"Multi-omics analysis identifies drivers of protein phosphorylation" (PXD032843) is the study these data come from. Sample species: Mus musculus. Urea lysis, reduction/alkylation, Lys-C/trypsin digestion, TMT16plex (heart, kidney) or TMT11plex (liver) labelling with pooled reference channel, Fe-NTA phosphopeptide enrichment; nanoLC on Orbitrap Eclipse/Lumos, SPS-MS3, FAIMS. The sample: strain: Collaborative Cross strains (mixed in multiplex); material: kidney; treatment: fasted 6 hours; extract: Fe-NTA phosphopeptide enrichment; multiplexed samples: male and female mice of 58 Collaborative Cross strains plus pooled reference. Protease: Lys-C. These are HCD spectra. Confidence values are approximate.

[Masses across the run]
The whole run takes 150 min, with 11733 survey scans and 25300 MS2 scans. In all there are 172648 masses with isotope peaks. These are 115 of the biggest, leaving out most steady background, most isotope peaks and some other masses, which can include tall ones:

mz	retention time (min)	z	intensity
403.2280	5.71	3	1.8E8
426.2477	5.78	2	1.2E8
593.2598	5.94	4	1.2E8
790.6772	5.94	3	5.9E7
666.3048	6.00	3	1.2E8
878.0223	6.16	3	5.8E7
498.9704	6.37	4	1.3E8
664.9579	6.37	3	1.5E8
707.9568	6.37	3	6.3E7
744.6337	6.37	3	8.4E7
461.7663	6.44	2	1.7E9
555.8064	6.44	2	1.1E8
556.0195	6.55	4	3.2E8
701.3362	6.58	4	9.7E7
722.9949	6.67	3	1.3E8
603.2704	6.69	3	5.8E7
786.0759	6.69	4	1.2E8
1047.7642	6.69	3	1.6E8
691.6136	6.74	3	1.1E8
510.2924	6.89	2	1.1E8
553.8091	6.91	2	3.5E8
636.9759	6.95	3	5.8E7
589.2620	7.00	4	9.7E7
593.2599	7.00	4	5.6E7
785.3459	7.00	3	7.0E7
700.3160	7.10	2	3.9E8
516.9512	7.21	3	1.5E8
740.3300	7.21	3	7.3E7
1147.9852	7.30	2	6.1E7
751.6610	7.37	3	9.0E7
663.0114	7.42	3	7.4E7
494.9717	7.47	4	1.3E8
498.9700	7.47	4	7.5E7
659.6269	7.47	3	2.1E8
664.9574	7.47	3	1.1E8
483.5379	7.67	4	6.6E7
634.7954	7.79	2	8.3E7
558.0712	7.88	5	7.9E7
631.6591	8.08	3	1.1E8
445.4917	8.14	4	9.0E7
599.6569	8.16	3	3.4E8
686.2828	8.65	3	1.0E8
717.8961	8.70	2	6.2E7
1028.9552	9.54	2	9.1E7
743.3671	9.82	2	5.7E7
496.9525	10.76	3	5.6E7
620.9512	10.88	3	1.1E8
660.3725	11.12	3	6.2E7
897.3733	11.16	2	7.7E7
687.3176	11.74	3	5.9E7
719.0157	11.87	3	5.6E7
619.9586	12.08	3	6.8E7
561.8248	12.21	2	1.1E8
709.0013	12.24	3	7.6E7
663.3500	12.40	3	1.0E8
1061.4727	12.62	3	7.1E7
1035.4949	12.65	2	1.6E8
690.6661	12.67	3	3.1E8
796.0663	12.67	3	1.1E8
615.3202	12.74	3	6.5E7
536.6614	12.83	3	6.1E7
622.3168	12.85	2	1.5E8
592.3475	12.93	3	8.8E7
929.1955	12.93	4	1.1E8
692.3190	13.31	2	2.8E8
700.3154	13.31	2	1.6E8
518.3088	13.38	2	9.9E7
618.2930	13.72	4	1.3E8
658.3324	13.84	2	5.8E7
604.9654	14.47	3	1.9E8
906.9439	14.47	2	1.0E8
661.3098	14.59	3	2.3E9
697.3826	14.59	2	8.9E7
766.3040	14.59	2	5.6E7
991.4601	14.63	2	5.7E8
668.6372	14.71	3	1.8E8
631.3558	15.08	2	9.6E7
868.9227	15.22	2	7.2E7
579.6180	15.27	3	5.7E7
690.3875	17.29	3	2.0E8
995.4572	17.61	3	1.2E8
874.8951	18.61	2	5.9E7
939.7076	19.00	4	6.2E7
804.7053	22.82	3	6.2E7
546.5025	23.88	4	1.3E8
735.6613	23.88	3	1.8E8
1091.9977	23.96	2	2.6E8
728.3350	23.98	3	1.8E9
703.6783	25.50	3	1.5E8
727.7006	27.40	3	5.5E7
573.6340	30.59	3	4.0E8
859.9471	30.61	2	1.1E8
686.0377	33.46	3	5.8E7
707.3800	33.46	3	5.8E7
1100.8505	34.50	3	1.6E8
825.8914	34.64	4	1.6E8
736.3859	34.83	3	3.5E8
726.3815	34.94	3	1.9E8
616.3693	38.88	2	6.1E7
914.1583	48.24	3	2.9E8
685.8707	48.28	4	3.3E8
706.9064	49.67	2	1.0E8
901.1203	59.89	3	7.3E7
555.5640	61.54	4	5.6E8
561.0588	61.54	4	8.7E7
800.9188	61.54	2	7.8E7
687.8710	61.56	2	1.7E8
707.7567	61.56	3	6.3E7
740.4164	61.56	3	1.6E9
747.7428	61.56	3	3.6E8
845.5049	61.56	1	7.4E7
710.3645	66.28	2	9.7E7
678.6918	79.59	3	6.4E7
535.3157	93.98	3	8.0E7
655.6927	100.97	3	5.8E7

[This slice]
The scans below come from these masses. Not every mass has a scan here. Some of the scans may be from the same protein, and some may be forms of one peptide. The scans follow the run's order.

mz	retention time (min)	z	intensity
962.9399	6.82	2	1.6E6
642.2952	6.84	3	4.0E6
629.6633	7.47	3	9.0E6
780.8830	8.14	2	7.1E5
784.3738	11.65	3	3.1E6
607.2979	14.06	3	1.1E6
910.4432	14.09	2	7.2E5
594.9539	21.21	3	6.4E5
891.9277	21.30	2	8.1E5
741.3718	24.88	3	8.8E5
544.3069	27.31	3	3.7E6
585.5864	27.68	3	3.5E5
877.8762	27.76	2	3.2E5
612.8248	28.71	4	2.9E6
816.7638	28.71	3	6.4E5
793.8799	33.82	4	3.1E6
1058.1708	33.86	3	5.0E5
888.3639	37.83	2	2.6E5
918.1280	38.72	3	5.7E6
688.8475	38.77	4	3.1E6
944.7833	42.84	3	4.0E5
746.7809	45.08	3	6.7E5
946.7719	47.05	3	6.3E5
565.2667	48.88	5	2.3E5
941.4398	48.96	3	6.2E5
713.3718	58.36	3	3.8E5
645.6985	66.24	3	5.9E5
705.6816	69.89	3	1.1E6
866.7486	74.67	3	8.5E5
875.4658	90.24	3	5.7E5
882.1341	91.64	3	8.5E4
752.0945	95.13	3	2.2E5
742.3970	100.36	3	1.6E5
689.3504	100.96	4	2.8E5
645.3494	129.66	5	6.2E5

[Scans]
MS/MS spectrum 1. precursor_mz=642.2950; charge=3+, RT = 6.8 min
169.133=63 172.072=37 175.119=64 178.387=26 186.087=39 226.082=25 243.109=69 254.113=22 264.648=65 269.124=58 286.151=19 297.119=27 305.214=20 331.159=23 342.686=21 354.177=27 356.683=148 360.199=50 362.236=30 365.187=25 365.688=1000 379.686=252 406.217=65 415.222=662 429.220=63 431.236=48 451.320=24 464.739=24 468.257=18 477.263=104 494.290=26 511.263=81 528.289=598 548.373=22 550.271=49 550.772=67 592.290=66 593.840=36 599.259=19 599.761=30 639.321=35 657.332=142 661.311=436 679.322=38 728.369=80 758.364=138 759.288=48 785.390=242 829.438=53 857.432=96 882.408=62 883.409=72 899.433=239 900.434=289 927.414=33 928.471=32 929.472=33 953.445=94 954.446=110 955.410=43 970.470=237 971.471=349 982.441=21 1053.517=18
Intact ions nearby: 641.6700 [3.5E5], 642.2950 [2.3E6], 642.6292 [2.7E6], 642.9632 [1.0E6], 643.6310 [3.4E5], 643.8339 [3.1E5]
Peaks accounted for:
ion	m/z
int(NG)	172.072
y1	175.119
int(AN)	186.087
int(ANG)	243.109
y5^2	264.648
y2-NH3	286.151
whole tag	305.214
int(PAGQ)	354.177
y3	360.199
b1	362.236
y4	431.236
b2	477.263
y5-NH3	511.263
y5	528.289
b3	592.290
y6-H2O	639.321
y6	657.332
b4-H3PO4	661.311
y7	728.369
b5-H3PO4	758.364
b4	759.288
y8	785.390
b6-H3PO4	857.432
y9-NH3	882.408
y9	899.433
a6	927.414
b7-H3PO4	928.471
b7-H3PO4 isotope	929.472
y10-NH3	953.445
y10-NH3 isotope	954.446
b6	955.410
y10	970.470
Peptide matches:
1. [TMTpro]-GDDS[Phospho]PVANGAEPAGQR (0.99)
From: Epsin-3 (Epn3, Q91W69)

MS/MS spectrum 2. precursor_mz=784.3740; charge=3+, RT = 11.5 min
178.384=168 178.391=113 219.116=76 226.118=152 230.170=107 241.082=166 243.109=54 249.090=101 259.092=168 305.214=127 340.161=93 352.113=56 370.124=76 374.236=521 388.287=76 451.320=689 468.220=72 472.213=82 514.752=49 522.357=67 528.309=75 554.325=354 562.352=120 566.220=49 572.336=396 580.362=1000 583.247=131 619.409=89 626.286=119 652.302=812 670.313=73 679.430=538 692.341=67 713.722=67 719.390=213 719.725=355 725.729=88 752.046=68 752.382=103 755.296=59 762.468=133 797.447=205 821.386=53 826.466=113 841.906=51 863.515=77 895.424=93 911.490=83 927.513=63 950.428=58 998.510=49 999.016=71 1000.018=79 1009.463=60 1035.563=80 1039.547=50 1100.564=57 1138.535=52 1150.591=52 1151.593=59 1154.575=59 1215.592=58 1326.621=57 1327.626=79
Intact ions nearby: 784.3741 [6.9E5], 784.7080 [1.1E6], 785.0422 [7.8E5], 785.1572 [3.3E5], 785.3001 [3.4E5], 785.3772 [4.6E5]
Peaks accounted for:
ion	m/z
int(PQ)	226.118
int(QN)	243.109
int(TM[Oxidation])	249.090
whole tag	305.214
int(PQN)	340.161
y1	451.320
int(PQNQ)	468.220
b1	472.213
y2-H2O	562.352
b3-H3PO4	572.336
y2	580.362
int(PQNQD)	583.247
b3-H2O	652.302
b3	670.313
y3	679.430
y4-CH4SO	762.468
b5-H3PO4	797.447
y4	826.466
y5-CH4SO	863.515
b5	895.424
b6-H3PO4	911.490
y5	927.513
b6	1009.463
y7-CH4SO	1035.563
b7-H3PO4	1039.547
y8-CH4SO	1150.591
y8-CH4SO isotope	1151.593
b8-H3PO4	1154.575
b10-H3PO4	1326.621
b10-H3PO4 isotope	1327.626
Peptide matches:
1. [TMTpro]-S[Phospho]PTPQNQDGDTM[Oxidation]VEK[TMTpro] (0.99)
From: Protein Aster-B (Gramd1b, Q80TI0)

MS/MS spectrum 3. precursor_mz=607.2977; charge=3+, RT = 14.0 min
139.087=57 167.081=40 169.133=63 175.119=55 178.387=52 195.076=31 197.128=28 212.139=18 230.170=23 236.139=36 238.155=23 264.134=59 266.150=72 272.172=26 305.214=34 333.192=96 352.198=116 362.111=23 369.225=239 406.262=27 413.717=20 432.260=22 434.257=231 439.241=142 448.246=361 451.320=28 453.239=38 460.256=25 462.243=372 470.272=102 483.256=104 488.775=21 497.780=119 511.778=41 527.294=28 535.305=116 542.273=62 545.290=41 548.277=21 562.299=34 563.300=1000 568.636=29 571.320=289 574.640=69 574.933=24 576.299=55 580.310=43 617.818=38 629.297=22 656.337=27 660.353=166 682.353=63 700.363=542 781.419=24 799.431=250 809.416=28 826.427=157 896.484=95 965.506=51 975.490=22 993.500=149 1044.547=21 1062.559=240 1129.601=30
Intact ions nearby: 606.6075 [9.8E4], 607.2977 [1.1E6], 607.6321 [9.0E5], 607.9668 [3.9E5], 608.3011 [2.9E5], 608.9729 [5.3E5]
Peaks accounted for:
ion	m/z
int(PV-CO)	169.133
y1	175.119
int(PV)	197.128
y2	272.172
whole tag	305.214
y3-NH3	352.198
int(PPS[Phospho])	362.111
y3	369.225
a1	406.262
b1	434.257
y4	470.272
y9-H3PO4^2	483.256
a2	535.305
b2-H2O	545.290
b2	563.300
y5	571.320
precursor-H3PO4^3	574.640
y11-H3PO4^2	580.310
y11^2	629.297
b3	660.353
y6-H2O	682.353
y6	700.363
y7-H2O	781.419
y7	799.431
b5-H3PO4	826.427
y8	896.484
y9-H3PO4	965.506
y10-H3PO4	1062.559
Peptide matches:
1. [TMTpro]-EEPPS[Phospho]PVETTPPR (0.99)
From: Lysine-specific demethylase PHF2 (Phf2, Q9WTU0)

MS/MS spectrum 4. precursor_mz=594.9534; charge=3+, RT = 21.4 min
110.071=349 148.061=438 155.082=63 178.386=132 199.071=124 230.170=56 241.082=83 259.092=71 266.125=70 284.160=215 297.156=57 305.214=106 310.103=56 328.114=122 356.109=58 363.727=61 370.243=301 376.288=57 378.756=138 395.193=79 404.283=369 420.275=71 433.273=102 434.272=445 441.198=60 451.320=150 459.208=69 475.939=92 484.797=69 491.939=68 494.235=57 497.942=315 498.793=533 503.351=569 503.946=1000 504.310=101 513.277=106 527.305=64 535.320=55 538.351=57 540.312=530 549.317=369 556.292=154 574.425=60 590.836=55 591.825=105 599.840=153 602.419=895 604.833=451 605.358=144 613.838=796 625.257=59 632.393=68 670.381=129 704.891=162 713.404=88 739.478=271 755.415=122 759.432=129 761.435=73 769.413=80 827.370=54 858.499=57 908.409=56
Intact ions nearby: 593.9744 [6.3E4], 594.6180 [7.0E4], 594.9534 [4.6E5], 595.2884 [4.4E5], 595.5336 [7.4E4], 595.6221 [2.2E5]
Peaks accounted for:
ion	m/z
immonium H	110.071
y1	148.061
y2-H2O	259.092
int(HQ)	266.125
whole tag	305.214
b4^2	370.243
a1	376.288
b1	404.283
b5^2	434.272
y4-H3PO4	459.208
int(VHQE)	494.235
b6^2	498.793
b2	503.351
b7-H2O^2	540.312
b7^2	549.317
a3	574.425
b3	602.419
b8-H2O^2	604.833
b8^2	613.838
b9^2	670.381
b10-H3PO4^2	704.891
b4	739.478
b11-H3PO4^2	769.413
Peptide matches:
1. [TMTpro]-VVVHQETEIS[Phospho]EE (0.85)
2. [TMTpro]-VVVHQET[Phospho]EISEE (0.15)
Too few site-determining ions to place the modification firmly.
From: Protein 4.1 (Epb41, P48193)

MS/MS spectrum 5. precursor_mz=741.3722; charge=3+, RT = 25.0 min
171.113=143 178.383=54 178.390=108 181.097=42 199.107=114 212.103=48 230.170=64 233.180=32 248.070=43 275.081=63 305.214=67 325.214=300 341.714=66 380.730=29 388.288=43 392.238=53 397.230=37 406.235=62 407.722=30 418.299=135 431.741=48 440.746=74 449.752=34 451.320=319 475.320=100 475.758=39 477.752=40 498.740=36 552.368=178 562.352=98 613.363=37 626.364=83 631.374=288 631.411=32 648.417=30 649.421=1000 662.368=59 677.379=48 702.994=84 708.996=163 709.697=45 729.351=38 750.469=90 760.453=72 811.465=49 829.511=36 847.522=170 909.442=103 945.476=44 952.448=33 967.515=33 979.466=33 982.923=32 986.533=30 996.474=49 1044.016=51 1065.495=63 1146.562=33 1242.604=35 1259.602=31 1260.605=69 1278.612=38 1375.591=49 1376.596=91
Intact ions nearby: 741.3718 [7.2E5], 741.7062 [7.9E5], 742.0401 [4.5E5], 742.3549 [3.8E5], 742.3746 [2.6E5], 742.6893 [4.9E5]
Peaks accounted for:
ion	m/z
int(PT-CO)	171.113
int(PT-H2O)	181.097
int(PT)	199.107
int(NP)	212.103
int(SC[Carbamidomethyl])	248.070
int(C[Carbamidomethyl]N)	275.081
whole tag	305.214
y3^2	325.214
b1	418.299
y1	451.320
b2	475.320
y2	552.368
b3	562.352
b4-H3PO4	631.374
y3-H2O	631.411
y3	649.421
b4	729.351
y4	750.469
y5-H2O	829.511
y5	847.522
b6-H2O	909.442
b7-H2O	996.474
b10	1375.591
Peptide matches:
1. [TMTpro]-LGSS[Phospho]PTSSC[Carbamidomethyl]NPTPTK[TMTpro] (0.98)
From: Cytospin-B (Specc1, Q5SXY1)

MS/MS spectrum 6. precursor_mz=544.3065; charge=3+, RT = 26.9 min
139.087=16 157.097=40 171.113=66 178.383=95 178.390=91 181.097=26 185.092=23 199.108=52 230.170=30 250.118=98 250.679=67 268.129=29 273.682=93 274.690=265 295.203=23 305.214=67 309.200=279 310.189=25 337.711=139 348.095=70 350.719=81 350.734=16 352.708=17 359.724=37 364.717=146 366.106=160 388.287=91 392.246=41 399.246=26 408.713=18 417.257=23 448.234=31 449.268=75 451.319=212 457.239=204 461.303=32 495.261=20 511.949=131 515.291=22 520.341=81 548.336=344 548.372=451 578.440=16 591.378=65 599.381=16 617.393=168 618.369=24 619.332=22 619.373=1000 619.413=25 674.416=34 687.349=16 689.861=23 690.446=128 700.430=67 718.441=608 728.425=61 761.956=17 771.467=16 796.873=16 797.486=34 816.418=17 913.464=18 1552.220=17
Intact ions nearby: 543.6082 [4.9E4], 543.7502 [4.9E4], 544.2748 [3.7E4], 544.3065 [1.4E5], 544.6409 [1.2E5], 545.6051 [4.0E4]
Peaks accounted for:
ion	m/z
int(GV)	157.097
int(VA)	171.113
int(PT-H2O)	181.097
int(PT)	199.108
y2^2	274.690
whole tag	305.214
y3-H3PO4^2	309.200
int(PTS[Phospho]-H2O)	348.095
y4-H3PO4^2	359.724
int(PTS[Phospho])	366.106
b1	392.246
y4^2	408.713
y5-H2O^2	448.234
b2	449.268
y1	451.319
y5^2	457.239
a3	520.341
b3	548.336
y2	548.372
a4	591.378
y3-H3PO4	617.393
b4	619.373
a5	690.446
b5-H2O	700.430
b5	718.441
b6-H2O	797.486
y4	816.418
y5	913.464
Peptide matches:
1. [TMTpro]-SGVAVPTS[Phospho]PK[TMTpro] (0.99)
From: Programmed cell death protein 4 (Pdcd4, Q61823)

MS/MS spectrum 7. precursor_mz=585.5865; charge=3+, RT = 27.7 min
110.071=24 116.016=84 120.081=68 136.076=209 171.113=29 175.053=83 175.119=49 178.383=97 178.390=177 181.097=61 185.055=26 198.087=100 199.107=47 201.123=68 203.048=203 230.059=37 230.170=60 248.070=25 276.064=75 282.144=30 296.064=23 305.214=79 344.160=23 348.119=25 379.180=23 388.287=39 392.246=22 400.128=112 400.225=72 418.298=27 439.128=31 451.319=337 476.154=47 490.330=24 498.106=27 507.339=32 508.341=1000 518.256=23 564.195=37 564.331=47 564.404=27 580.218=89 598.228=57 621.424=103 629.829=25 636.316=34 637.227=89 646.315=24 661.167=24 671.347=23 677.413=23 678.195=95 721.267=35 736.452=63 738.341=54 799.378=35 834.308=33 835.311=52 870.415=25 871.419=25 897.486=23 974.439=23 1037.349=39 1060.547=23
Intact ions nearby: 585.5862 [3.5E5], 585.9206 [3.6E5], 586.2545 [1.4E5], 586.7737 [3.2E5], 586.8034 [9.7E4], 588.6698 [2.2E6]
Peaks accounted for:
ion	m/z
immonium Y	136.076
int(LG)	171.113
a1	175.053
int(PT-H2O)	181.097
int(PT)	199.107
b1	203.048
int(C[Carbamidomethyl]D-CO)	248.070
int(C[Carbamidomethyl]D)	276.064
int(NT[Phospho])	296.064
whole tag	305.214
b3-H3PO4	400.128
int(YC[Carbamidomethyl]D)	439.128
y1	451.319
y2-H2O	490.330
b3	498.106
y2	508.341
b5-H3PO4	598.228
y3	621.424
int(PTYC[Carbamidomethyl]D)	637.227
b5-H2O	678.195
y4	736.452
Peptide matches:
1. [Acetyl]-C[Carbamidomethyl]NT[Phospho]PTYC[Carbamidomethyl]DLGK[TMTpro] (0.98)
From: Non-selective voltage-gated ion channel VDAC3 (Vdac3, Q60931)

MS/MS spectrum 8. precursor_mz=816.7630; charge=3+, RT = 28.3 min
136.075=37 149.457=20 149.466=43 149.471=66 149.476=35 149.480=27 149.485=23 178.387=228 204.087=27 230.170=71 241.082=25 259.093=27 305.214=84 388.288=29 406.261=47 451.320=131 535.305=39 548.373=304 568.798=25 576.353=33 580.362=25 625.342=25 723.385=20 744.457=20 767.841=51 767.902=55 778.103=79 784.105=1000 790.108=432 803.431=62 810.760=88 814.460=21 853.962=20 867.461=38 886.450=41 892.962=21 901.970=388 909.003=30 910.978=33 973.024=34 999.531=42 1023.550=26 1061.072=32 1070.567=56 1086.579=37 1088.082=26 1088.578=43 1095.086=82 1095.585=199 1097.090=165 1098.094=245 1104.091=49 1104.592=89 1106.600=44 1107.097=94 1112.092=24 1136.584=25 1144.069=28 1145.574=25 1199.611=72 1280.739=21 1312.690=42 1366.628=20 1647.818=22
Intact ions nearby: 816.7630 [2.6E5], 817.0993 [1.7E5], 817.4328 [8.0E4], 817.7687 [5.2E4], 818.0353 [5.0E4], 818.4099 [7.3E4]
Peaks accounted for:
ion	m/z
immonium Y	136.075
whole tag	305.214
b1	406.261
y1	451.320
b2	535.305
y2	548.373
y6^2	568.798
y7-H3PO4^2	576.353
y7^2	625.342
b4	723.385
precursor-H3PO4^3	784.105
b11^2	803.431
precursor-H2O^3	810.760
y11-H3PO4^2	814.460
b12^2	867.461
b5	886.450
b13-H3PO4^2	901.970
y14-H3PO4^2	973.024
b6	999.531
b7	1070.567
y6	1136.584
b8	1199.611
y8-H3PO4	1280.739
b9	1312.690
Peptide matches:
1. [TMTpro]-TESTYLAEIHRQS[Phospho]PK[TMTpro] (0.99)
From: Protein Aster-B (Gramd1b, Q80TI0)

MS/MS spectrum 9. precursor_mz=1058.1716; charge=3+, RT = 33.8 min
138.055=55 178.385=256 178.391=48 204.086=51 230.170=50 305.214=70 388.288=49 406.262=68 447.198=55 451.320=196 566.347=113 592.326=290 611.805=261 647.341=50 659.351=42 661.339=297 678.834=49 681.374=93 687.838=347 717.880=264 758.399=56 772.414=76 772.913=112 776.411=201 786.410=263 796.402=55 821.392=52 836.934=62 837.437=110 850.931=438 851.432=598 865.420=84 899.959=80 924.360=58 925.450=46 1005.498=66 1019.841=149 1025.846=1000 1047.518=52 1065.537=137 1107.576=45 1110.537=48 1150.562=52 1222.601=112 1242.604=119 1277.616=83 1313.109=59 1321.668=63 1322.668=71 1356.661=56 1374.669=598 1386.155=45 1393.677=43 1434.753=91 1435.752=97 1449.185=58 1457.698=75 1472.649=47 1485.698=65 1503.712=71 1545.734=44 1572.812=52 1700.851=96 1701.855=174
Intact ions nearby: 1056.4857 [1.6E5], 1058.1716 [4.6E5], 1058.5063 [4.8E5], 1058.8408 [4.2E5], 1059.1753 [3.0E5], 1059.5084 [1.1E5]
Peaks accounted for:
ion	m/z
whole tag	305.214
b1	406.262
int(PPHD)	447.198
y1	451.320
y2	566.347
b3	592.326
b9^2	611.805
int(PPHDVL)	659.351
b10^2	661.339
y3	681.374
y10-H3PO4^2	687.838
b11^2	717.880
b5-H2O	758.399
b5	776.411
b12^2	786.410
y4	796.402
b13^2	850.931
b13^2 isotope	851.432
y5-H3PO4	865.420
b16^2	1005.498
y7-H3PO4	1065.537
b8	1107.576
b9	1222.601
y9-H3PO4	1277.616
b10	1321.668
b10 isotope	1322.668
y10-H3PO4	1374.669
b11	1434.753
b11 isotope	1435.752
y10	1472.649
y11-H3PO4	1503.712
b13	1700.851
b13 isotope	1701.855
Peptide matches:
1. [TMTpro]-TGEPSPPHDVLHEPPDTVS[Phospho]DDDK[TMTpro] (0.90)
2. [TMTpro]-TGEPSPPHDVLHEPPDT[Phospho]VSDDDK[TMTpro] (0.10)
Too few site-determining ions to place the modification firmly.
From: RalA-binding protein 1 (Ralbp1, Q62172)

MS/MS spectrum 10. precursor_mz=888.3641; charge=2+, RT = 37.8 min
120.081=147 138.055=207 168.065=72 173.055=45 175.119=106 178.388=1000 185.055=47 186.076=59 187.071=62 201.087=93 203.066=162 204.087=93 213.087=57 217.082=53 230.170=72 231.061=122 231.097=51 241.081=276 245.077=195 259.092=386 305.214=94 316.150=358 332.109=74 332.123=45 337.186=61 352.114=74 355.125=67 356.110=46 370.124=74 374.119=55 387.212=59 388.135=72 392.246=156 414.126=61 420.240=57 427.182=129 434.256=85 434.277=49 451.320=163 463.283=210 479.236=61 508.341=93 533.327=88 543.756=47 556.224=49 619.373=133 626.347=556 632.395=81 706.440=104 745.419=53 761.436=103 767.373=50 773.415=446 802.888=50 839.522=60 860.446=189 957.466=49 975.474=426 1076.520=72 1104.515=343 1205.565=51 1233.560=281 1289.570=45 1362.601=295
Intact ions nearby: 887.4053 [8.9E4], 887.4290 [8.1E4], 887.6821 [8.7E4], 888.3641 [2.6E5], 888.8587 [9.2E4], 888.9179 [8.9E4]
Peaks accounted for:
ion	m/z
immonium F	120.081
y2-H3PO4	203.066
int(DE-CO)	217.082
int(EE-CO)	231.097
int(EE-H2O)	241.081
int(DE)	245.077
int(EE)	259.092
whole tag	305.214
y3-H3PO4	316.150
int(SDE)	332.109
int(DEE-H2O)	356.110
int(EEE-H2O)	370.124
int(DEE)	374.119
int(EEE)	388.135
b1	392.246
y3	414.126
b2	463.283
b3	626.347
a4	745.419
b4	773.415
b5	860.446
b6-H2O	957.466
b6	975.474
a7	1076.520
b7	1104.515
a8	1205.565
b8	1233.560
b9	1362.601
Peptide matches:
1. [TMTpro]-SAYFSDEEELS[Phospho]D (0.99)
From: Zinc finger CCHC-type and RNA-binding motif-containing protein 1 (Zcrb1, Q9CZ96)

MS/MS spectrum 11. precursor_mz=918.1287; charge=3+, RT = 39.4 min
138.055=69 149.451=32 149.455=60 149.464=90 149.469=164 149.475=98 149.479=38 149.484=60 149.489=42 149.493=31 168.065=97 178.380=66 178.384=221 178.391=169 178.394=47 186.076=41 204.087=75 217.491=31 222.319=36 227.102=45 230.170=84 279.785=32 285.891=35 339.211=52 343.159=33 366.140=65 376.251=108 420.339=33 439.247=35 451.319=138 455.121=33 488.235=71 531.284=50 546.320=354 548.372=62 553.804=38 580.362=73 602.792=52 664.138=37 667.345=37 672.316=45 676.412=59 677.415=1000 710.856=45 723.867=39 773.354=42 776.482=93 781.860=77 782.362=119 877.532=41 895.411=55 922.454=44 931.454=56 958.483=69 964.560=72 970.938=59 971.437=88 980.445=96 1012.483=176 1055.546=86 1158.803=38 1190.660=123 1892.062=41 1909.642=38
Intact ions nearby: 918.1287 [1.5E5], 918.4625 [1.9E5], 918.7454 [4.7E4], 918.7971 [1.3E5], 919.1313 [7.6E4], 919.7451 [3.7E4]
Peaks accounted for:
ion	m/z
int(PE)	227.102
y3^2	339.211
b1	376.251
b6-H3PO4^2	439.247
y1	451.319
b6^2	488.235
b3-H3PO4	546.320
y2	580.362
b10-H2O^2	672.316
y3	677.415
b12-NH3^2	773.354
y4	776.482
b12^2	781.860
b12^2 isotope	782.362
y5	877.532
y6	964.560
b16-NH3^2	980.445
y8	1190.660
Peptide matches:
1. [TMTpro]-ATS[Phospho]PPHLDGTSNPESTVPEK[TMTpro] (0.95)
From: Protein PML (Pml, Q60953)

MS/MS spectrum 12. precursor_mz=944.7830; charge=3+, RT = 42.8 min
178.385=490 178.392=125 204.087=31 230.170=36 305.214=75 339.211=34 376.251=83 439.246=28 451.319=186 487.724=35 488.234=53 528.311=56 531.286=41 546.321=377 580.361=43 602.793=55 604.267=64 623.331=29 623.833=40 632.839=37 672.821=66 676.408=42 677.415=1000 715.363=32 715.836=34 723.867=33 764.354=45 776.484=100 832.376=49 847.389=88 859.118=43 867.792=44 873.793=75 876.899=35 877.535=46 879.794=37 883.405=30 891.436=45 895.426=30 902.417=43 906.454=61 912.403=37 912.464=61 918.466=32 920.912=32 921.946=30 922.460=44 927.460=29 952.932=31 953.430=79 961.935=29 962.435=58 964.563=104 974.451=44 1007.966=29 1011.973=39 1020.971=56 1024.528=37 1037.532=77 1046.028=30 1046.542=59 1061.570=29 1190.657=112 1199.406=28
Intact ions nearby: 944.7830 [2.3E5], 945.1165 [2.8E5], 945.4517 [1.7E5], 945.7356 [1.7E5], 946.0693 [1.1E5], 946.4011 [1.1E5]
Against scan 11, the neutral mass is about 79.96 Da heavier. Recurring here: scan 11's y1, y2, y3, y3^2, y4, y5, y6 and y8.
Peaks accounted for:
ion	m/z
whole tag	305.214
y3^2	339.211
b1	376.251
b6-H3PO4^2	439.246
y1	451.319
b6^2	488.234
b3-H3PO4	546.321
y2	580.361
y3	677.415
b11-H3PO4^2	715.836
y4	776.484
y5	877.535
y6	964.563
y17-H3PO4^2	1046.028
y17-H3PO4^2 isotope	1046.542
y8	1190.657
Peptide matches:
1. [TMTpro]-ATS[Phospho]PPHLDGTS[Phospho]NPESTVPEK[TMTpro] (0.65)
2. [TMTpro]-ATS[Phospho]PPHLDGT[Phospho]SNPESTVPEK[TMTpro] (0.25)
Too few site-determining ions to place the modification firmly.
From: Protein PML (Pml, Q60953)

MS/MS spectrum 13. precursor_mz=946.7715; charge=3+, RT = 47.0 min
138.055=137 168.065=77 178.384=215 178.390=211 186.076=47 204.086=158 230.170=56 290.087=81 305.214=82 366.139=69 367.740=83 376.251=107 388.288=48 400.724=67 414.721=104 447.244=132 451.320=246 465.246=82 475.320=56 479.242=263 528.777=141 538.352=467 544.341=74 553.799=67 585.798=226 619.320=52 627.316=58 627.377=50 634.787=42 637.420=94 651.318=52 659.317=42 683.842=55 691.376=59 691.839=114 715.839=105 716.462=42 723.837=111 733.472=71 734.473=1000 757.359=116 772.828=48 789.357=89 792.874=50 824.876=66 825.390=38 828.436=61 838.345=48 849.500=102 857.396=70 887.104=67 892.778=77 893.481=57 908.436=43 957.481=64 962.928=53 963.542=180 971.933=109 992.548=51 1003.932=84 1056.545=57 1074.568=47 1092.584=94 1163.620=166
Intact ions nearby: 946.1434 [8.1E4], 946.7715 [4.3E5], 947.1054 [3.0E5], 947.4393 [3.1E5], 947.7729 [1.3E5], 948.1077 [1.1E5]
Peaks accounted for:
ion	m/z
whole tag	305.214
y4^2	367.740
b1	376.251
b5-H3PO4^2	414.721
y1	451.320
b2	475.320
b6-H3PO4^2	479.242
b7-H3PO4^2	528.777
y2	538.352
b3-H3PO4	544.341
b8-H3PO4^2	585.798
b8^2	634.787
y3	637.420
b9-H3PO4^2	659.317
b4-H3PO4	691.376
y4-H2O	716.462
b10-H3PO4^2	723.837
y4	734.473
b10^2	772.828
b4	789.357
b12-H3PO4^2	824.876
b12-H3PO4^2 isotope	825.390
b5-H3PO4	828.436
b11^2	838.345
y5	849.500
b6-H3PO4	957.481
y6	963.542
b15-H3PO4^2	1003.932
b7-H3PO4	1056.545
y7-H2O	1074.568
y7	1092.584
y8	1163.620
Peptide matches:
1. [TMTpro]-AVS[Phospho]M[Oxidation]HEVNM[Oxidation]EMAENDPVSK[TMTpro] (0.80)
2. [TMTpro]-AVS[Phospho]M[Oxidation]HEVNMEM[Oxidation]AENDPVSK[TMTpro] (0.20)
Too few site-determining ions to place the modification firmly.
From: Sodium/calcium exchanger 1 (Slc8a1, P70414)

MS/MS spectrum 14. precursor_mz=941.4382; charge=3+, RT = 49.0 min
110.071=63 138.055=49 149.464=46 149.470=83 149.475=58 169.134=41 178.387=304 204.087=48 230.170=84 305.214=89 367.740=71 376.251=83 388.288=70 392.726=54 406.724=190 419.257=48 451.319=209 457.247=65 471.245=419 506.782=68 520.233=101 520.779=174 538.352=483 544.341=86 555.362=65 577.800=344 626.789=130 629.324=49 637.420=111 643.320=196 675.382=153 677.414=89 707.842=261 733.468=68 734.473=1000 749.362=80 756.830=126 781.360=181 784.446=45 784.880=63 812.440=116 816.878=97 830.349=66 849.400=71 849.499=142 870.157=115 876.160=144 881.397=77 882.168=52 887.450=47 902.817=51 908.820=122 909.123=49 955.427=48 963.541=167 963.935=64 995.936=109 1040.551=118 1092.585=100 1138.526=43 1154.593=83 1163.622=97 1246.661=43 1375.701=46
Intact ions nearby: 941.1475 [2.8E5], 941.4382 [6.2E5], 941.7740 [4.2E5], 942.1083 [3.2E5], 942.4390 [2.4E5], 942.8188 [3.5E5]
Peaks accounted for:
ion	m/z
immonium H	110.071
whole tag	305.214
y4^2	367.740
b1	376.251
b5-H3PO4^2	406.724
y1	451.319
b6-H3PO4^2	471.245
b6^2	520.233
b7-H3PO4^2	520.779
y2	538.352
b3-H3PO4	544.341
b8-H3PO4^2	577.800
b8^2	626.789
y3	637.420
b9-H3PO4^2	643.320
b4-H3PO4	675.382
b10-H3PO4^2	707.842
y4	734.473
b10^2	756.830
b11-H3PO4^2	781.360
b5-H3PO4	812.440
b12-H3PO4^2	816.878
b11^2	830.349
y5	849.499
b13-H3PO4^2	881.397
y6	963.541
b15-H3PO4^2	995.936
b7-H3PO4	1040.551
y7	1092.585
b7	1138.526
b8-H3PO4	1154.593
y8	1163.622
y9-CH4SO	1246.661
y10-CH4SO	1375.701
Peptide matches:
1. [TMTpro]-AVS[Phospho]MHEVNMEM[Oxidation]AENDPVSK[TMTpro] (0.99)
From: Sodium/calcium exchanger 1 (Slc8a1, P70414)

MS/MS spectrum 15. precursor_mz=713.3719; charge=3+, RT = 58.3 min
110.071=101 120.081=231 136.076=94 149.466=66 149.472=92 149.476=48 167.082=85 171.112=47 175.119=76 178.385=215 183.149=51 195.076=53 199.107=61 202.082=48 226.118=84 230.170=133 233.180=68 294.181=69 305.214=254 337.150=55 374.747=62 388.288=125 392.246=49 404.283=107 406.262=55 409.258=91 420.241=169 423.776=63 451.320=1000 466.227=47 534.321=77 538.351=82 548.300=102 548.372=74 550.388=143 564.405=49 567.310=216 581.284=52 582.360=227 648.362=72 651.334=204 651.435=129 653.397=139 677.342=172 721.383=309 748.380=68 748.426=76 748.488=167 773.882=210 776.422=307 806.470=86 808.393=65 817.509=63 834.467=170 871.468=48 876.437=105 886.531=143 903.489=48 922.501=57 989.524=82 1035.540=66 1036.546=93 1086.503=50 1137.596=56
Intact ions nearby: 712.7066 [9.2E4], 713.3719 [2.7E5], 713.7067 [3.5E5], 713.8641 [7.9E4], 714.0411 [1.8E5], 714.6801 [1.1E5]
Peaks accounted for:
ion	m/z
immonium F	120.081
whole tag	305.214
y4^2	374.747
a1	392.246
y5-H3PO4^2	409.258
b1	420.241
y1	451.320
y2	550.388
b2	567.310
y3	651.435
b4	721.383
y4	748.488
a5	806.470
y5-H3PO4	817.509
b5	834.467
b6-H2O	903.489
b7	1035.540
Peptide matches:
1. [TMTpro]-DFPGISNTSS[Phospho]PTVK[TMTpro] (0.90)
From: BLOC-2 complex member HPS5 (Hps5, P59438)

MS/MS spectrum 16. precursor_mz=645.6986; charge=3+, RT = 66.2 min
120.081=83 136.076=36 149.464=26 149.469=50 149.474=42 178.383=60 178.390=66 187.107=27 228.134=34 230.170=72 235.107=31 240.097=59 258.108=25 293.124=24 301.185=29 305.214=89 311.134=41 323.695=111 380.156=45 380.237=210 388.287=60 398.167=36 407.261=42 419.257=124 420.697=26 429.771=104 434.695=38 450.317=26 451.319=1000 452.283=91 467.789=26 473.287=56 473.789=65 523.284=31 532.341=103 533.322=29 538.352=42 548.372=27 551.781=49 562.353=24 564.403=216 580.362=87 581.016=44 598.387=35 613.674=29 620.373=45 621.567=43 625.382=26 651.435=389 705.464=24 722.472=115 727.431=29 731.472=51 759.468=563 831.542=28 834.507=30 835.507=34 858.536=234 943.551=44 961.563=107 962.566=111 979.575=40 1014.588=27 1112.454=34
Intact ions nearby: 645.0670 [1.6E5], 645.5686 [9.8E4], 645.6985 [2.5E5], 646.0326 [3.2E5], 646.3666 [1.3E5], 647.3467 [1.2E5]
Peaks accounted for:
ion	m/z
int(VS)	187.107
int(LN)	228.134
whole tag	305.214
b1	419.257
y1	451.319
b2	532.341
y2	564.403
y3	651.435
y4	722.472
a4	731.472
b4	759.468
b5	858.536
y7-H3PO4	979.575
b7-H3PO4	1014.588
Peptide matches:
1. [TMTpro]-NLNLVSS[Phospho]TASIK[TMTpro] (0.70)
2. [TMTpro]-NLNLVS[Phospho]STASIK[TMTpro] (0.15)
3. [TMTpro]-NLNLVSST[Phospho]ASIK[TMTpro] (0.15)
Too few site-determining ions to place the modification firmly.
From: Rho GTPase-activating protein 35 (Arhgap35, Q91YM2)

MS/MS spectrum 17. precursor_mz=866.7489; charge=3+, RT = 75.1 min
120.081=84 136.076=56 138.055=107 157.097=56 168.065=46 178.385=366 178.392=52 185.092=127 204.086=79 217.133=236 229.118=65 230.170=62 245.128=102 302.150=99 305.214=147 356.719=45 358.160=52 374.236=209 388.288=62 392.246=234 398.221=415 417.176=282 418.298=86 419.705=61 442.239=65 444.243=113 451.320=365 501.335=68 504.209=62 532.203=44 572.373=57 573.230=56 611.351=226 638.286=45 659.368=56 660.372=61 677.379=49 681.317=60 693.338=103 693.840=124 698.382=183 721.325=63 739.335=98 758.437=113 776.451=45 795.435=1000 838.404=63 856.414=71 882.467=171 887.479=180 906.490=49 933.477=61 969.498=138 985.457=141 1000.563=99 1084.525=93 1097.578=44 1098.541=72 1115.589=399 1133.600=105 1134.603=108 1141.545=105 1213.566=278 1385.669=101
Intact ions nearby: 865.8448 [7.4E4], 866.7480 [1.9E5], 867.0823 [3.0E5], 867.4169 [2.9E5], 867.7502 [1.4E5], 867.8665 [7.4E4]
Peaks accounted for:
ion	m/z
immonium F	120.081
int(PS-CO)	157.097
int(PS)	185.092
int(PF-CO)	217.133
int(VE)	229.118
int(PF)	245.128
int(PFG)	302.150
whole tag	305.214
int(ELD)	358.160
y4^2	398.221
int(DPFG)	417.176
y1	451.320
int(PFGDS)	504.209
y2	611.351
b3-H2O	638.286
b4-H3PO4	659.368
y10^2	693.338
y10^2 isotope	693.840
y3	698.382
b4-H2O	739.335
b5-H3PO4	758.437
y4	795.435
b5-H2O	838.404
b5	856.414
y5	882.467
b6-H3PO4	887.479
y6	969.498
b6	985.457
b7-H3PO4	1000.563
y7	1084.525
b7	1098.541
b8-H3PO4	1115.589
y8	1141.545
b8	1213.566
y10	1385.669
Peptide matches:
1. [TMTpro]-S[Phospho]PSTVELDPFGDSSPSC[Carbamidomethyl]K[TMTpro] (0.50)
2. [TMTpro]-SPS[Phospho]TVELDPFGDSSPSC[Carbamidomethyl]K[TMTpro] (0.45)
Too few site-determining ions to place the modification firmly.
From: Epsin-3 (Epn3, Q91W69)

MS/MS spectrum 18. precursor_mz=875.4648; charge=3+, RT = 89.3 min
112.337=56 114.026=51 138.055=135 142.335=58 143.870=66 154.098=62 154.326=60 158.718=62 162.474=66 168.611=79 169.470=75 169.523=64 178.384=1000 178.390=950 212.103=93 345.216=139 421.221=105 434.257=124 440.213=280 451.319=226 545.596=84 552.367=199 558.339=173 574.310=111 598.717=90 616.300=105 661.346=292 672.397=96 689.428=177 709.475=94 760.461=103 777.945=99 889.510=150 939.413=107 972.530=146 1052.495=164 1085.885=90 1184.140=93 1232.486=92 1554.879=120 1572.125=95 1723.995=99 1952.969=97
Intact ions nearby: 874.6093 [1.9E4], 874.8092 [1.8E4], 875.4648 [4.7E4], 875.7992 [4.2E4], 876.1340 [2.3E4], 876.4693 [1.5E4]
Peaks accounted for:
ion	m/z
y3^2	345.216
b1	434.257
int(PNLD)	440.213
y1	451.319
y2	552.367
y7^2	558.339
b3-H2O	574.310
b4-H3PO4	661.346
y9^2	672.397
y3	689.428
y4	760.461
y11^2	777.945
y5	889.510
b6-H2O	939.413
b7-H3PO4	972.530
b7-H2O	1052.495
y11	1554.879
Peptide matches:
1. [TMTpro]-ESAS[Phospho]PTIPNLDLLEAHTK[TMTpro] (0.75)
2. [TMTpro]-ES[Phospho]ASPTIPNLDLLEAHTK[TMTpro] (0.25)
Too few site-determining ions to place the modification firmly.
From: Lysine-specific demethylase PHF2 (Phf2, Q9WTU0)

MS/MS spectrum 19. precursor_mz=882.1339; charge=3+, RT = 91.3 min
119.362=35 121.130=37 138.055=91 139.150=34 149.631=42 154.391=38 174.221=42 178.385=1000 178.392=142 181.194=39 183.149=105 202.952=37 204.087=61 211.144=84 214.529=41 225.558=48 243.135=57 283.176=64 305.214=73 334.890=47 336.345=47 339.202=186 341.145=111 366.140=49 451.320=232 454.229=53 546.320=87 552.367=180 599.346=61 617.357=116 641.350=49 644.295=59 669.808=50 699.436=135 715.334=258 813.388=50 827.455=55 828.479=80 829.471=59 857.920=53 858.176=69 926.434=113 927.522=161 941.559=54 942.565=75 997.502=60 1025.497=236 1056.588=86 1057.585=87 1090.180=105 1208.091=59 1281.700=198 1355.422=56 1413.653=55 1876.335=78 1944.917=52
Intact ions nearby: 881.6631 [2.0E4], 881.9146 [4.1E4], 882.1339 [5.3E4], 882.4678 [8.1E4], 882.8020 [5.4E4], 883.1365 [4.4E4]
Peaks accounted for:
ion	m/z
whole tag	305.214
int(PLQ)	339.202
int(PQD)	341.145
y1	451.320
int(PQDL)	454.229
b3-H3PO4	546.320
y2	552.367
b4-H3PO4	617.357
y8^2	641.350
b3	644.295
y3	699.436
b4	715.334
y4	828.479
y4 isotope	829.471
b7	926.434
b8-H3PO4	927.522
y5	941.559
a8	997.502
b8	1025.497
y6	1056.588
y6 isotope	1057.585
y8	1281.700
Peptide matches:
1. [TMTpro]-TS[Phospho]AAPGGVPLQPQDLEFTK[TMTpro] (0.80)
2. [TMTpro]-T[Phospho]SAAPGGVPLQPQDLEFTK[TMTpro] (0.20)
Too few site-determining ions to place the modification firmly.
From: Cytochrome b-c1 complex subunit 2, mitochondrial (Uqcrc2, Q9DB77)

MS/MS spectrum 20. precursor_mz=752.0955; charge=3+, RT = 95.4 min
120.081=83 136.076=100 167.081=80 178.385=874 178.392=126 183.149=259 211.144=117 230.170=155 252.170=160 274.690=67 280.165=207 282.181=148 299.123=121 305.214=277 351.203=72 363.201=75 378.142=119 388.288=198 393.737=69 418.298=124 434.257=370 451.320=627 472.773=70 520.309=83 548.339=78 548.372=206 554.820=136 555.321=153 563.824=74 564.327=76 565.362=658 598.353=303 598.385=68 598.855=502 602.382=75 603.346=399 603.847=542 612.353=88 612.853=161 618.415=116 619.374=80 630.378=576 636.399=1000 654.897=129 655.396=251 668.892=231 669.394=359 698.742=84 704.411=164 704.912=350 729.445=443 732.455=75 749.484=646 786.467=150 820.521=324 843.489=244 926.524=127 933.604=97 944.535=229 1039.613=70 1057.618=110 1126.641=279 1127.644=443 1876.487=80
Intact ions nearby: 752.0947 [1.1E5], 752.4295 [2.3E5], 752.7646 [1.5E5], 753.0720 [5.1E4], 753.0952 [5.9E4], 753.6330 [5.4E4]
Peaks accounted for:
ion	m/z
int(PL-CO)	183.149
int(PL)	211.144
int(PLA)	282.181
whole tag	305.214
int(LS[Phospho]P)	378.142
b1	434.257
y1	451.320
y2-NH3	548.339
y2	565.362
a3	602.382
y3-NH3	619.374
b3	630.378
y3	636.399
b4	729.445
y4-NH3	732.455
y4	749.484
b5	786.467
y5	820.521
b6	843.489
b7-H2O	926.524
y6	933.604
b7	944.535
b8-H2O	1039.613
b8	1057.618
b9-H3PO4	1126.641
precursor^2	1127.644
Peptide matches:
1. [TMTpro]-EPVVGGTLS[Phospho]PLALANK[TMTpro] (0.99)
From: Period circadian protein homolog 1 (Per1, O35973)

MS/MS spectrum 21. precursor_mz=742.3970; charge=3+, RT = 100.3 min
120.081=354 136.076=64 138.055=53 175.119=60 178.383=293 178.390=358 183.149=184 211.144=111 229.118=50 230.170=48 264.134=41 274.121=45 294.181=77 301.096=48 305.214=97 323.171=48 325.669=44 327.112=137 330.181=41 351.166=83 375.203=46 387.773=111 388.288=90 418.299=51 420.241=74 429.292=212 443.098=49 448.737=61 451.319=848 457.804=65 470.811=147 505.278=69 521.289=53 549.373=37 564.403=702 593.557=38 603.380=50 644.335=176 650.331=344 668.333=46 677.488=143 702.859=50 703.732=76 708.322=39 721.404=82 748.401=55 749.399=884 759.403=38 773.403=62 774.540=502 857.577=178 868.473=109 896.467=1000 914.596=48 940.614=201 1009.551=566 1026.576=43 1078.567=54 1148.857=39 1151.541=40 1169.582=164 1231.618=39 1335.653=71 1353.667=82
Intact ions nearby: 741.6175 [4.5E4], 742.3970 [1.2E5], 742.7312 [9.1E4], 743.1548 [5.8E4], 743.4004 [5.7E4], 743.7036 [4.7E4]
Peaks accounted for:
ion	m/z
immonium F	120.081
int(PL-CO)	183.149
int(PL)	211.144
int(EV)	229.118
int(IC[Carbamidomethyl])	274.121
whole tag	305.214
y4^2	387.773
b1	420.241
y5-H3PO4^2	429.292
int(C[Carbamidomethyl]TT[Phospho])	443.098
y1	451.319
b2	521.289
y2	564.403
b3	650.331
y3	677.488
a4	721.404
b4	749.399
y4	774.540
y5-H3PO4	857.577
a5	868.473
b5	896.467
b6	1009.551
b7	1169.582
b9-H3PO4	1353.667
Peptide matches:
1. [TMTpro]-DTEVFIC[Carbamidomethyl]TT[Phospho]PLLK[TMTpro] (0.98)
From: 5'(3')-deoxyribonucleotidase, cytosolic type (Nt5c, Q9JM14)

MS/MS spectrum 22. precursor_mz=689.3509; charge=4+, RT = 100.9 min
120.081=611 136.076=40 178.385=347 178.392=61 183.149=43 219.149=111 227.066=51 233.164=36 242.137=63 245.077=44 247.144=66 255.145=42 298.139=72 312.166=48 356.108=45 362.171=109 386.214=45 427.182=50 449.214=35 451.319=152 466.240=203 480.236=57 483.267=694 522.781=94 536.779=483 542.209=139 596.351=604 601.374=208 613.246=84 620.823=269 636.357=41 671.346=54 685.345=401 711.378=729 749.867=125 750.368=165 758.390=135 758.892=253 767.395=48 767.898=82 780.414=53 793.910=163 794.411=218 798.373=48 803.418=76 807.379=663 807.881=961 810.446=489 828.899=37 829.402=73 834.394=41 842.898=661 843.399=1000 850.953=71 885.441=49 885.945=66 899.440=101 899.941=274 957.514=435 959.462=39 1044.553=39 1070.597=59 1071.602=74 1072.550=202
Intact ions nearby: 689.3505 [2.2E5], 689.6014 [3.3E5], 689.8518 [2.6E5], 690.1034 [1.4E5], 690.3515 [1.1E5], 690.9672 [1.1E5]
Peaks accounted for:
ion	m/z
immonium F	120.081
immonium Y	136.076
int(FV-CO)	219.149
int(ED-H2O)	227.066
y5^2	242.137
int(ED)	245.077
int(FV)	247.144
y2-NH3	255.145
int(PAE)	298.139
y3-NH3	312.166
int(FVD)	362.171
y4	386.214
int(PAEE)	427.182
y5-NH3	466.240
b5^2	480.236
y5	483.267
b6^2	536.779
int(PAEED)	542.209
y6	596.351
b3-H3PO4	601.374
int(PAEEDA)	613.246
b8^2	620.823
b9-H3PO4^2	636.357
int(PYLPAE)	671.346
b9^2	685.345
y7	711.378
b10^2	749.867
b10^2 isotope	750.368
b11-H3PO4^2	758.390
b12-H3PO4^2	793.910
b12-H3PO4^2 isotope	794.411
b11-H2O^2	798.373
b11^2	807.379
b11^2 isotope	807.881
y8	810.446
b12^2	842.898
b12^2 isotope	843.399
b13^2	899.440
y9	957.514
b5	959.462
a6	1044.553
y10	1070.597
y10 isotope	1071.602
b6	1072.550
Peptide matches:
1. [TMTpro]-ARS[Phospho]PYLPAEEDALFVDLPGGPR (0.95)
2. [TMTpro]-ARSPY[Phospho]LPAEEDALFVDLPGGPR (0.05)
Too few site-determining ions to place the modification firmly.
From: Pleckstrin homology domain-containing family A member 7 (Plekha7, Q3UIL6)

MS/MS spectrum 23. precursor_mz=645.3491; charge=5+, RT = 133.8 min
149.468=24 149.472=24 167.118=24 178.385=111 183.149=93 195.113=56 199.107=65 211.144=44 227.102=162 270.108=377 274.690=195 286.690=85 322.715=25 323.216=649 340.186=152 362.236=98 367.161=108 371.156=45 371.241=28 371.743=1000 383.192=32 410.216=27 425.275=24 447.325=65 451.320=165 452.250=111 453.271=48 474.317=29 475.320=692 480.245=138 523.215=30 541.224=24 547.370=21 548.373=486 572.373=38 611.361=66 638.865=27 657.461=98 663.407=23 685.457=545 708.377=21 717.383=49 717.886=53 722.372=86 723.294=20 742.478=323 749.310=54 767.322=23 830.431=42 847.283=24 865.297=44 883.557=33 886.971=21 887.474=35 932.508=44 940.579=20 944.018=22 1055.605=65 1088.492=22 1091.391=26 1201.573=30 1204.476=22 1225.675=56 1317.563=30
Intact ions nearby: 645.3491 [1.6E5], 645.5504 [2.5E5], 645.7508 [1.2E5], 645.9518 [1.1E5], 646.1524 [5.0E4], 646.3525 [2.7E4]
Peaks accounted for:
ion	m/z
int(PP-CO)	167.118
int(IP-CO)	183.149
int(PP)	195.113
int(PT)	199.107
int(IP)	211.144
int(PE)	227.102
int(PGD)	270.108
y2^2	274.690
y3^2	323.216
int(PEL)	340.186
b1	362.236
int(PGDP)	367.161
int(PTGD)	371.156
y4^2	371.743
int(LPGD)	383.192
a2	447.325
y1	451.320
int(PELL)	453.271
b2	475.320
int(PGDPL)	480.245
y2	548.373
b3	572.373
y9^2	611.361
a4	657.461
b4	685.457
y4	742.478
b6	883.557
b7	940.579
b8	1055.605
b10-H3PO4	1225.675
Peptide matches:
1. [TMTpro]-GIPLPTGDTS[Phospho]PEPELLPGDPLPPPK[TMTpro] (0.80)
2. [TMTpro]-GIPLPTGDT[Phospho]SPEPELLPGDPLPPPK[TMTpro] (0.15)
Too few site-determining ions to place the modification firmly.
From: Eukaryotic translation initiation factor 3 subunit G (Eif3g, Q9Z1D1)

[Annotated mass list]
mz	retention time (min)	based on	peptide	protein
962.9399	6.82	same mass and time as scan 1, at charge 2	[TMTpro]-GDDS[Phospho]PVANGAEPAGQR	Epn3
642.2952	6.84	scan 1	[TMTpro]-GDDS[Phospho]PVANGAEPAGQR	Epn3
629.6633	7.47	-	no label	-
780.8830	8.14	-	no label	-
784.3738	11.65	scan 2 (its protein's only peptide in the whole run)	[TMTpro]-S[Phospho]PTPQNQDGDTM[Oxidation]VEK[TMTpro]	Gramd1b (rests on one peptide)
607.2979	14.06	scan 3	[TMTpro]-EEPPS[Phospho]PVETTPPR	Phf2
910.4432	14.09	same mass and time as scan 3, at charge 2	[TMTpro]-EEPPS[Phospho]PVETTPPR	Phf2
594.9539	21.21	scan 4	[TMTpro]-VVVHQETEIS[Phospho]EE (site uncertain)	Epb41
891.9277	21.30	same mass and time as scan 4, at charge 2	[TMTpro]-VVVHQETEIS[Phospho]EE (site uncertain)	Epb41
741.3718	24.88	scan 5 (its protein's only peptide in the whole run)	[TMTpro]-LGSS[Phospho]PTSSC[Carbamidomethyl]NPTPTK[TMTpro]	Specc1 (rests on one peptide)
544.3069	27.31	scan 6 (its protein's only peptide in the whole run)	[TMTpro]-SGVAVPTS[Phospho]PK[TMTpro]	Pdcd4 (rests on one peptide)
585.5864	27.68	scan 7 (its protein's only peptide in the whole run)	[Acetyl]-C[Carbamidomethyl]NT[Phospho]PTYC[Carbamidomethyl]DLGK[TMTpro]	Vdac3 (rests on one peptide)
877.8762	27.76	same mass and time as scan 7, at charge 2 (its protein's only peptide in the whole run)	[Acetyl]-C[Carbamidomethyl]NT[Phospho]PTYC[Carbamidomethyl]DLGK[TMTpro]	Vdac3 (rests on one peptide)
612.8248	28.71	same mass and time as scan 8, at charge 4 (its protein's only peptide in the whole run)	[TMTpro]-TESTYLAEIHRQS[Phospho]PK[TMTpro]	Gramd1b (rests on one peptide)
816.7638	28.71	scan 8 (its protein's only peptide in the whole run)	[TMTpro]-TESTYLAEIHRQS[Phospho]PK[TMTpro]	Gramd1b (rests on one peptide)
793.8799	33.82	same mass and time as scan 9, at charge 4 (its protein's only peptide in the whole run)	[TMTpro]-TGEPSPPHDVLHEPPDTVS[Phospho]DDDK[TMTpro] (site uncertain)	Ralbp1 (rests on one peptide)
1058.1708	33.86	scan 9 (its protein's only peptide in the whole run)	[TMTpro]-TGEPSPPHDVLHEPPDTVS[Phospho]DDDK[TMTpro] (site uncertain)	Ralbp1 (rests on one peptide)
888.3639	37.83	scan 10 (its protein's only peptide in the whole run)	[TMTpro]-SAYFSDEEELS[Phospho]D	Zcrb1 (rests on one peptide)
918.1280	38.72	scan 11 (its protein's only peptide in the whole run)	[TMTpro]-ATS[Phospho]PPHLDGTSNPESTVPEK[TMTpro]	Pml (rests on one peptide)
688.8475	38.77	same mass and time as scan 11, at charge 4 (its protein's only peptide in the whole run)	[TMTpro]-ATS[Phospho]PPHLDGTSNPESTVPEK[TMTpro]	Pml (rests on one peptide)
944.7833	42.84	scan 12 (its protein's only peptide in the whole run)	[TMTpro]-ATS[Phospho]PPHLDGTS[Phospho]NPESTVPEK[TMTpro] (site uncertain)	Pml (rests on one peptide)
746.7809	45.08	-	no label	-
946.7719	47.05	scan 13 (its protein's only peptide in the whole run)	[TMTpro]-AVS[Phospho]M[Oxidation]HEVNM[Oxidation]EMAENDPVSK[TMTpro] (site uncertain)	Slc8a1 (rests on one peptide)
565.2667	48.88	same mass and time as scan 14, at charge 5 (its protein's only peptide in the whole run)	[TMTpro]-AVS[Phospho]MHEVNMEM[Oxidation]AENDPVSK[TMTpro]	Slc8a1 (rests on one peptide)
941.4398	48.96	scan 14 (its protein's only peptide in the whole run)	[TMTpro]-AVS[Phospho]MHEVNMEM[Oxidation]AENDPVSK[TMTpro]	Slc8a1 (rests on one peptide)
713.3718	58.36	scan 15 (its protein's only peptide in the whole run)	[TMTpro]-DFPGISNTSS[Phospho]PTVK[TMTpro]	Hps5 (rests on one peptide)
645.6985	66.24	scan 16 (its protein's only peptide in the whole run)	[TMTpro]-NLNLVSS[Phospho]TASIK[TMTpro] (site uncertain)	Arhgap35 (rests on one peptide)
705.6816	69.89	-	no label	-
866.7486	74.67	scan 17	[TMTpro]-S[Phospho]PSTVELDPFGDSSPSC[Carbamidomethyl]K[TMTpro] (site uncertain)	Epn3
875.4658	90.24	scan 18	[TMTpro]-ESAS[Phospho]PTIPNLDLLEAHTK[TMTpro] (site uncertain)	Phf2
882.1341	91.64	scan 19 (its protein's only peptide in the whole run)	[TMTpro]-TS[Phospho]AAPGGVPLQPQDLEFTK[TMTpro] (site uncertain)	Uqcrc2 (rests on one peptide)
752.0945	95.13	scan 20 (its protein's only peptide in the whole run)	[TMTpro]-EPVVGGTLS[Phospho]PLALANK[TMTpro]	Per1 (rests on one peptide)
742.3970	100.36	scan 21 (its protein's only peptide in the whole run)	[TMTpro]-DTEVFIC[Carbamidomethyl]TT[Phospho]PLLK[TMTpro]	Nt5c (rests on one peptide)
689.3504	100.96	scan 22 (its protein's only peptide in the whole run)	[TMTpro]-ARS[Phospho]PYLPAEEDALFVDLPGGPR (site uncertain)	Plekha7 (rests on one peptide)
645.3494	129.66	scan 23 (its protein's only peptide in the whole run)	[TMTpro]-GIPLPTGDTS[Phospho]PEPELLPGDPLPPPK[TMTpro] (site uncertain)	Eif3g (rests on one peptide)

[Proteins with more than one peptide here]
- Scans 1 and 17: 2 peptides of Epsin-3 (Epn3, Q91W69). These scans cover residues 254-269 and 445-462 of its 636 residues.
- Scans 2 and 8: 2 peptides of Protein Aster-B (Gramd1b, Q80TI0). These scans cover residues 30-44 and 538-552 of its 738 residues.
- Scans 3 and 18: 2 peptides of Lysine-specific demethylase PHF2 (Phf2, Q9WTU0). These scans cover residues 470-482 and 533-550 of its 1096 residues.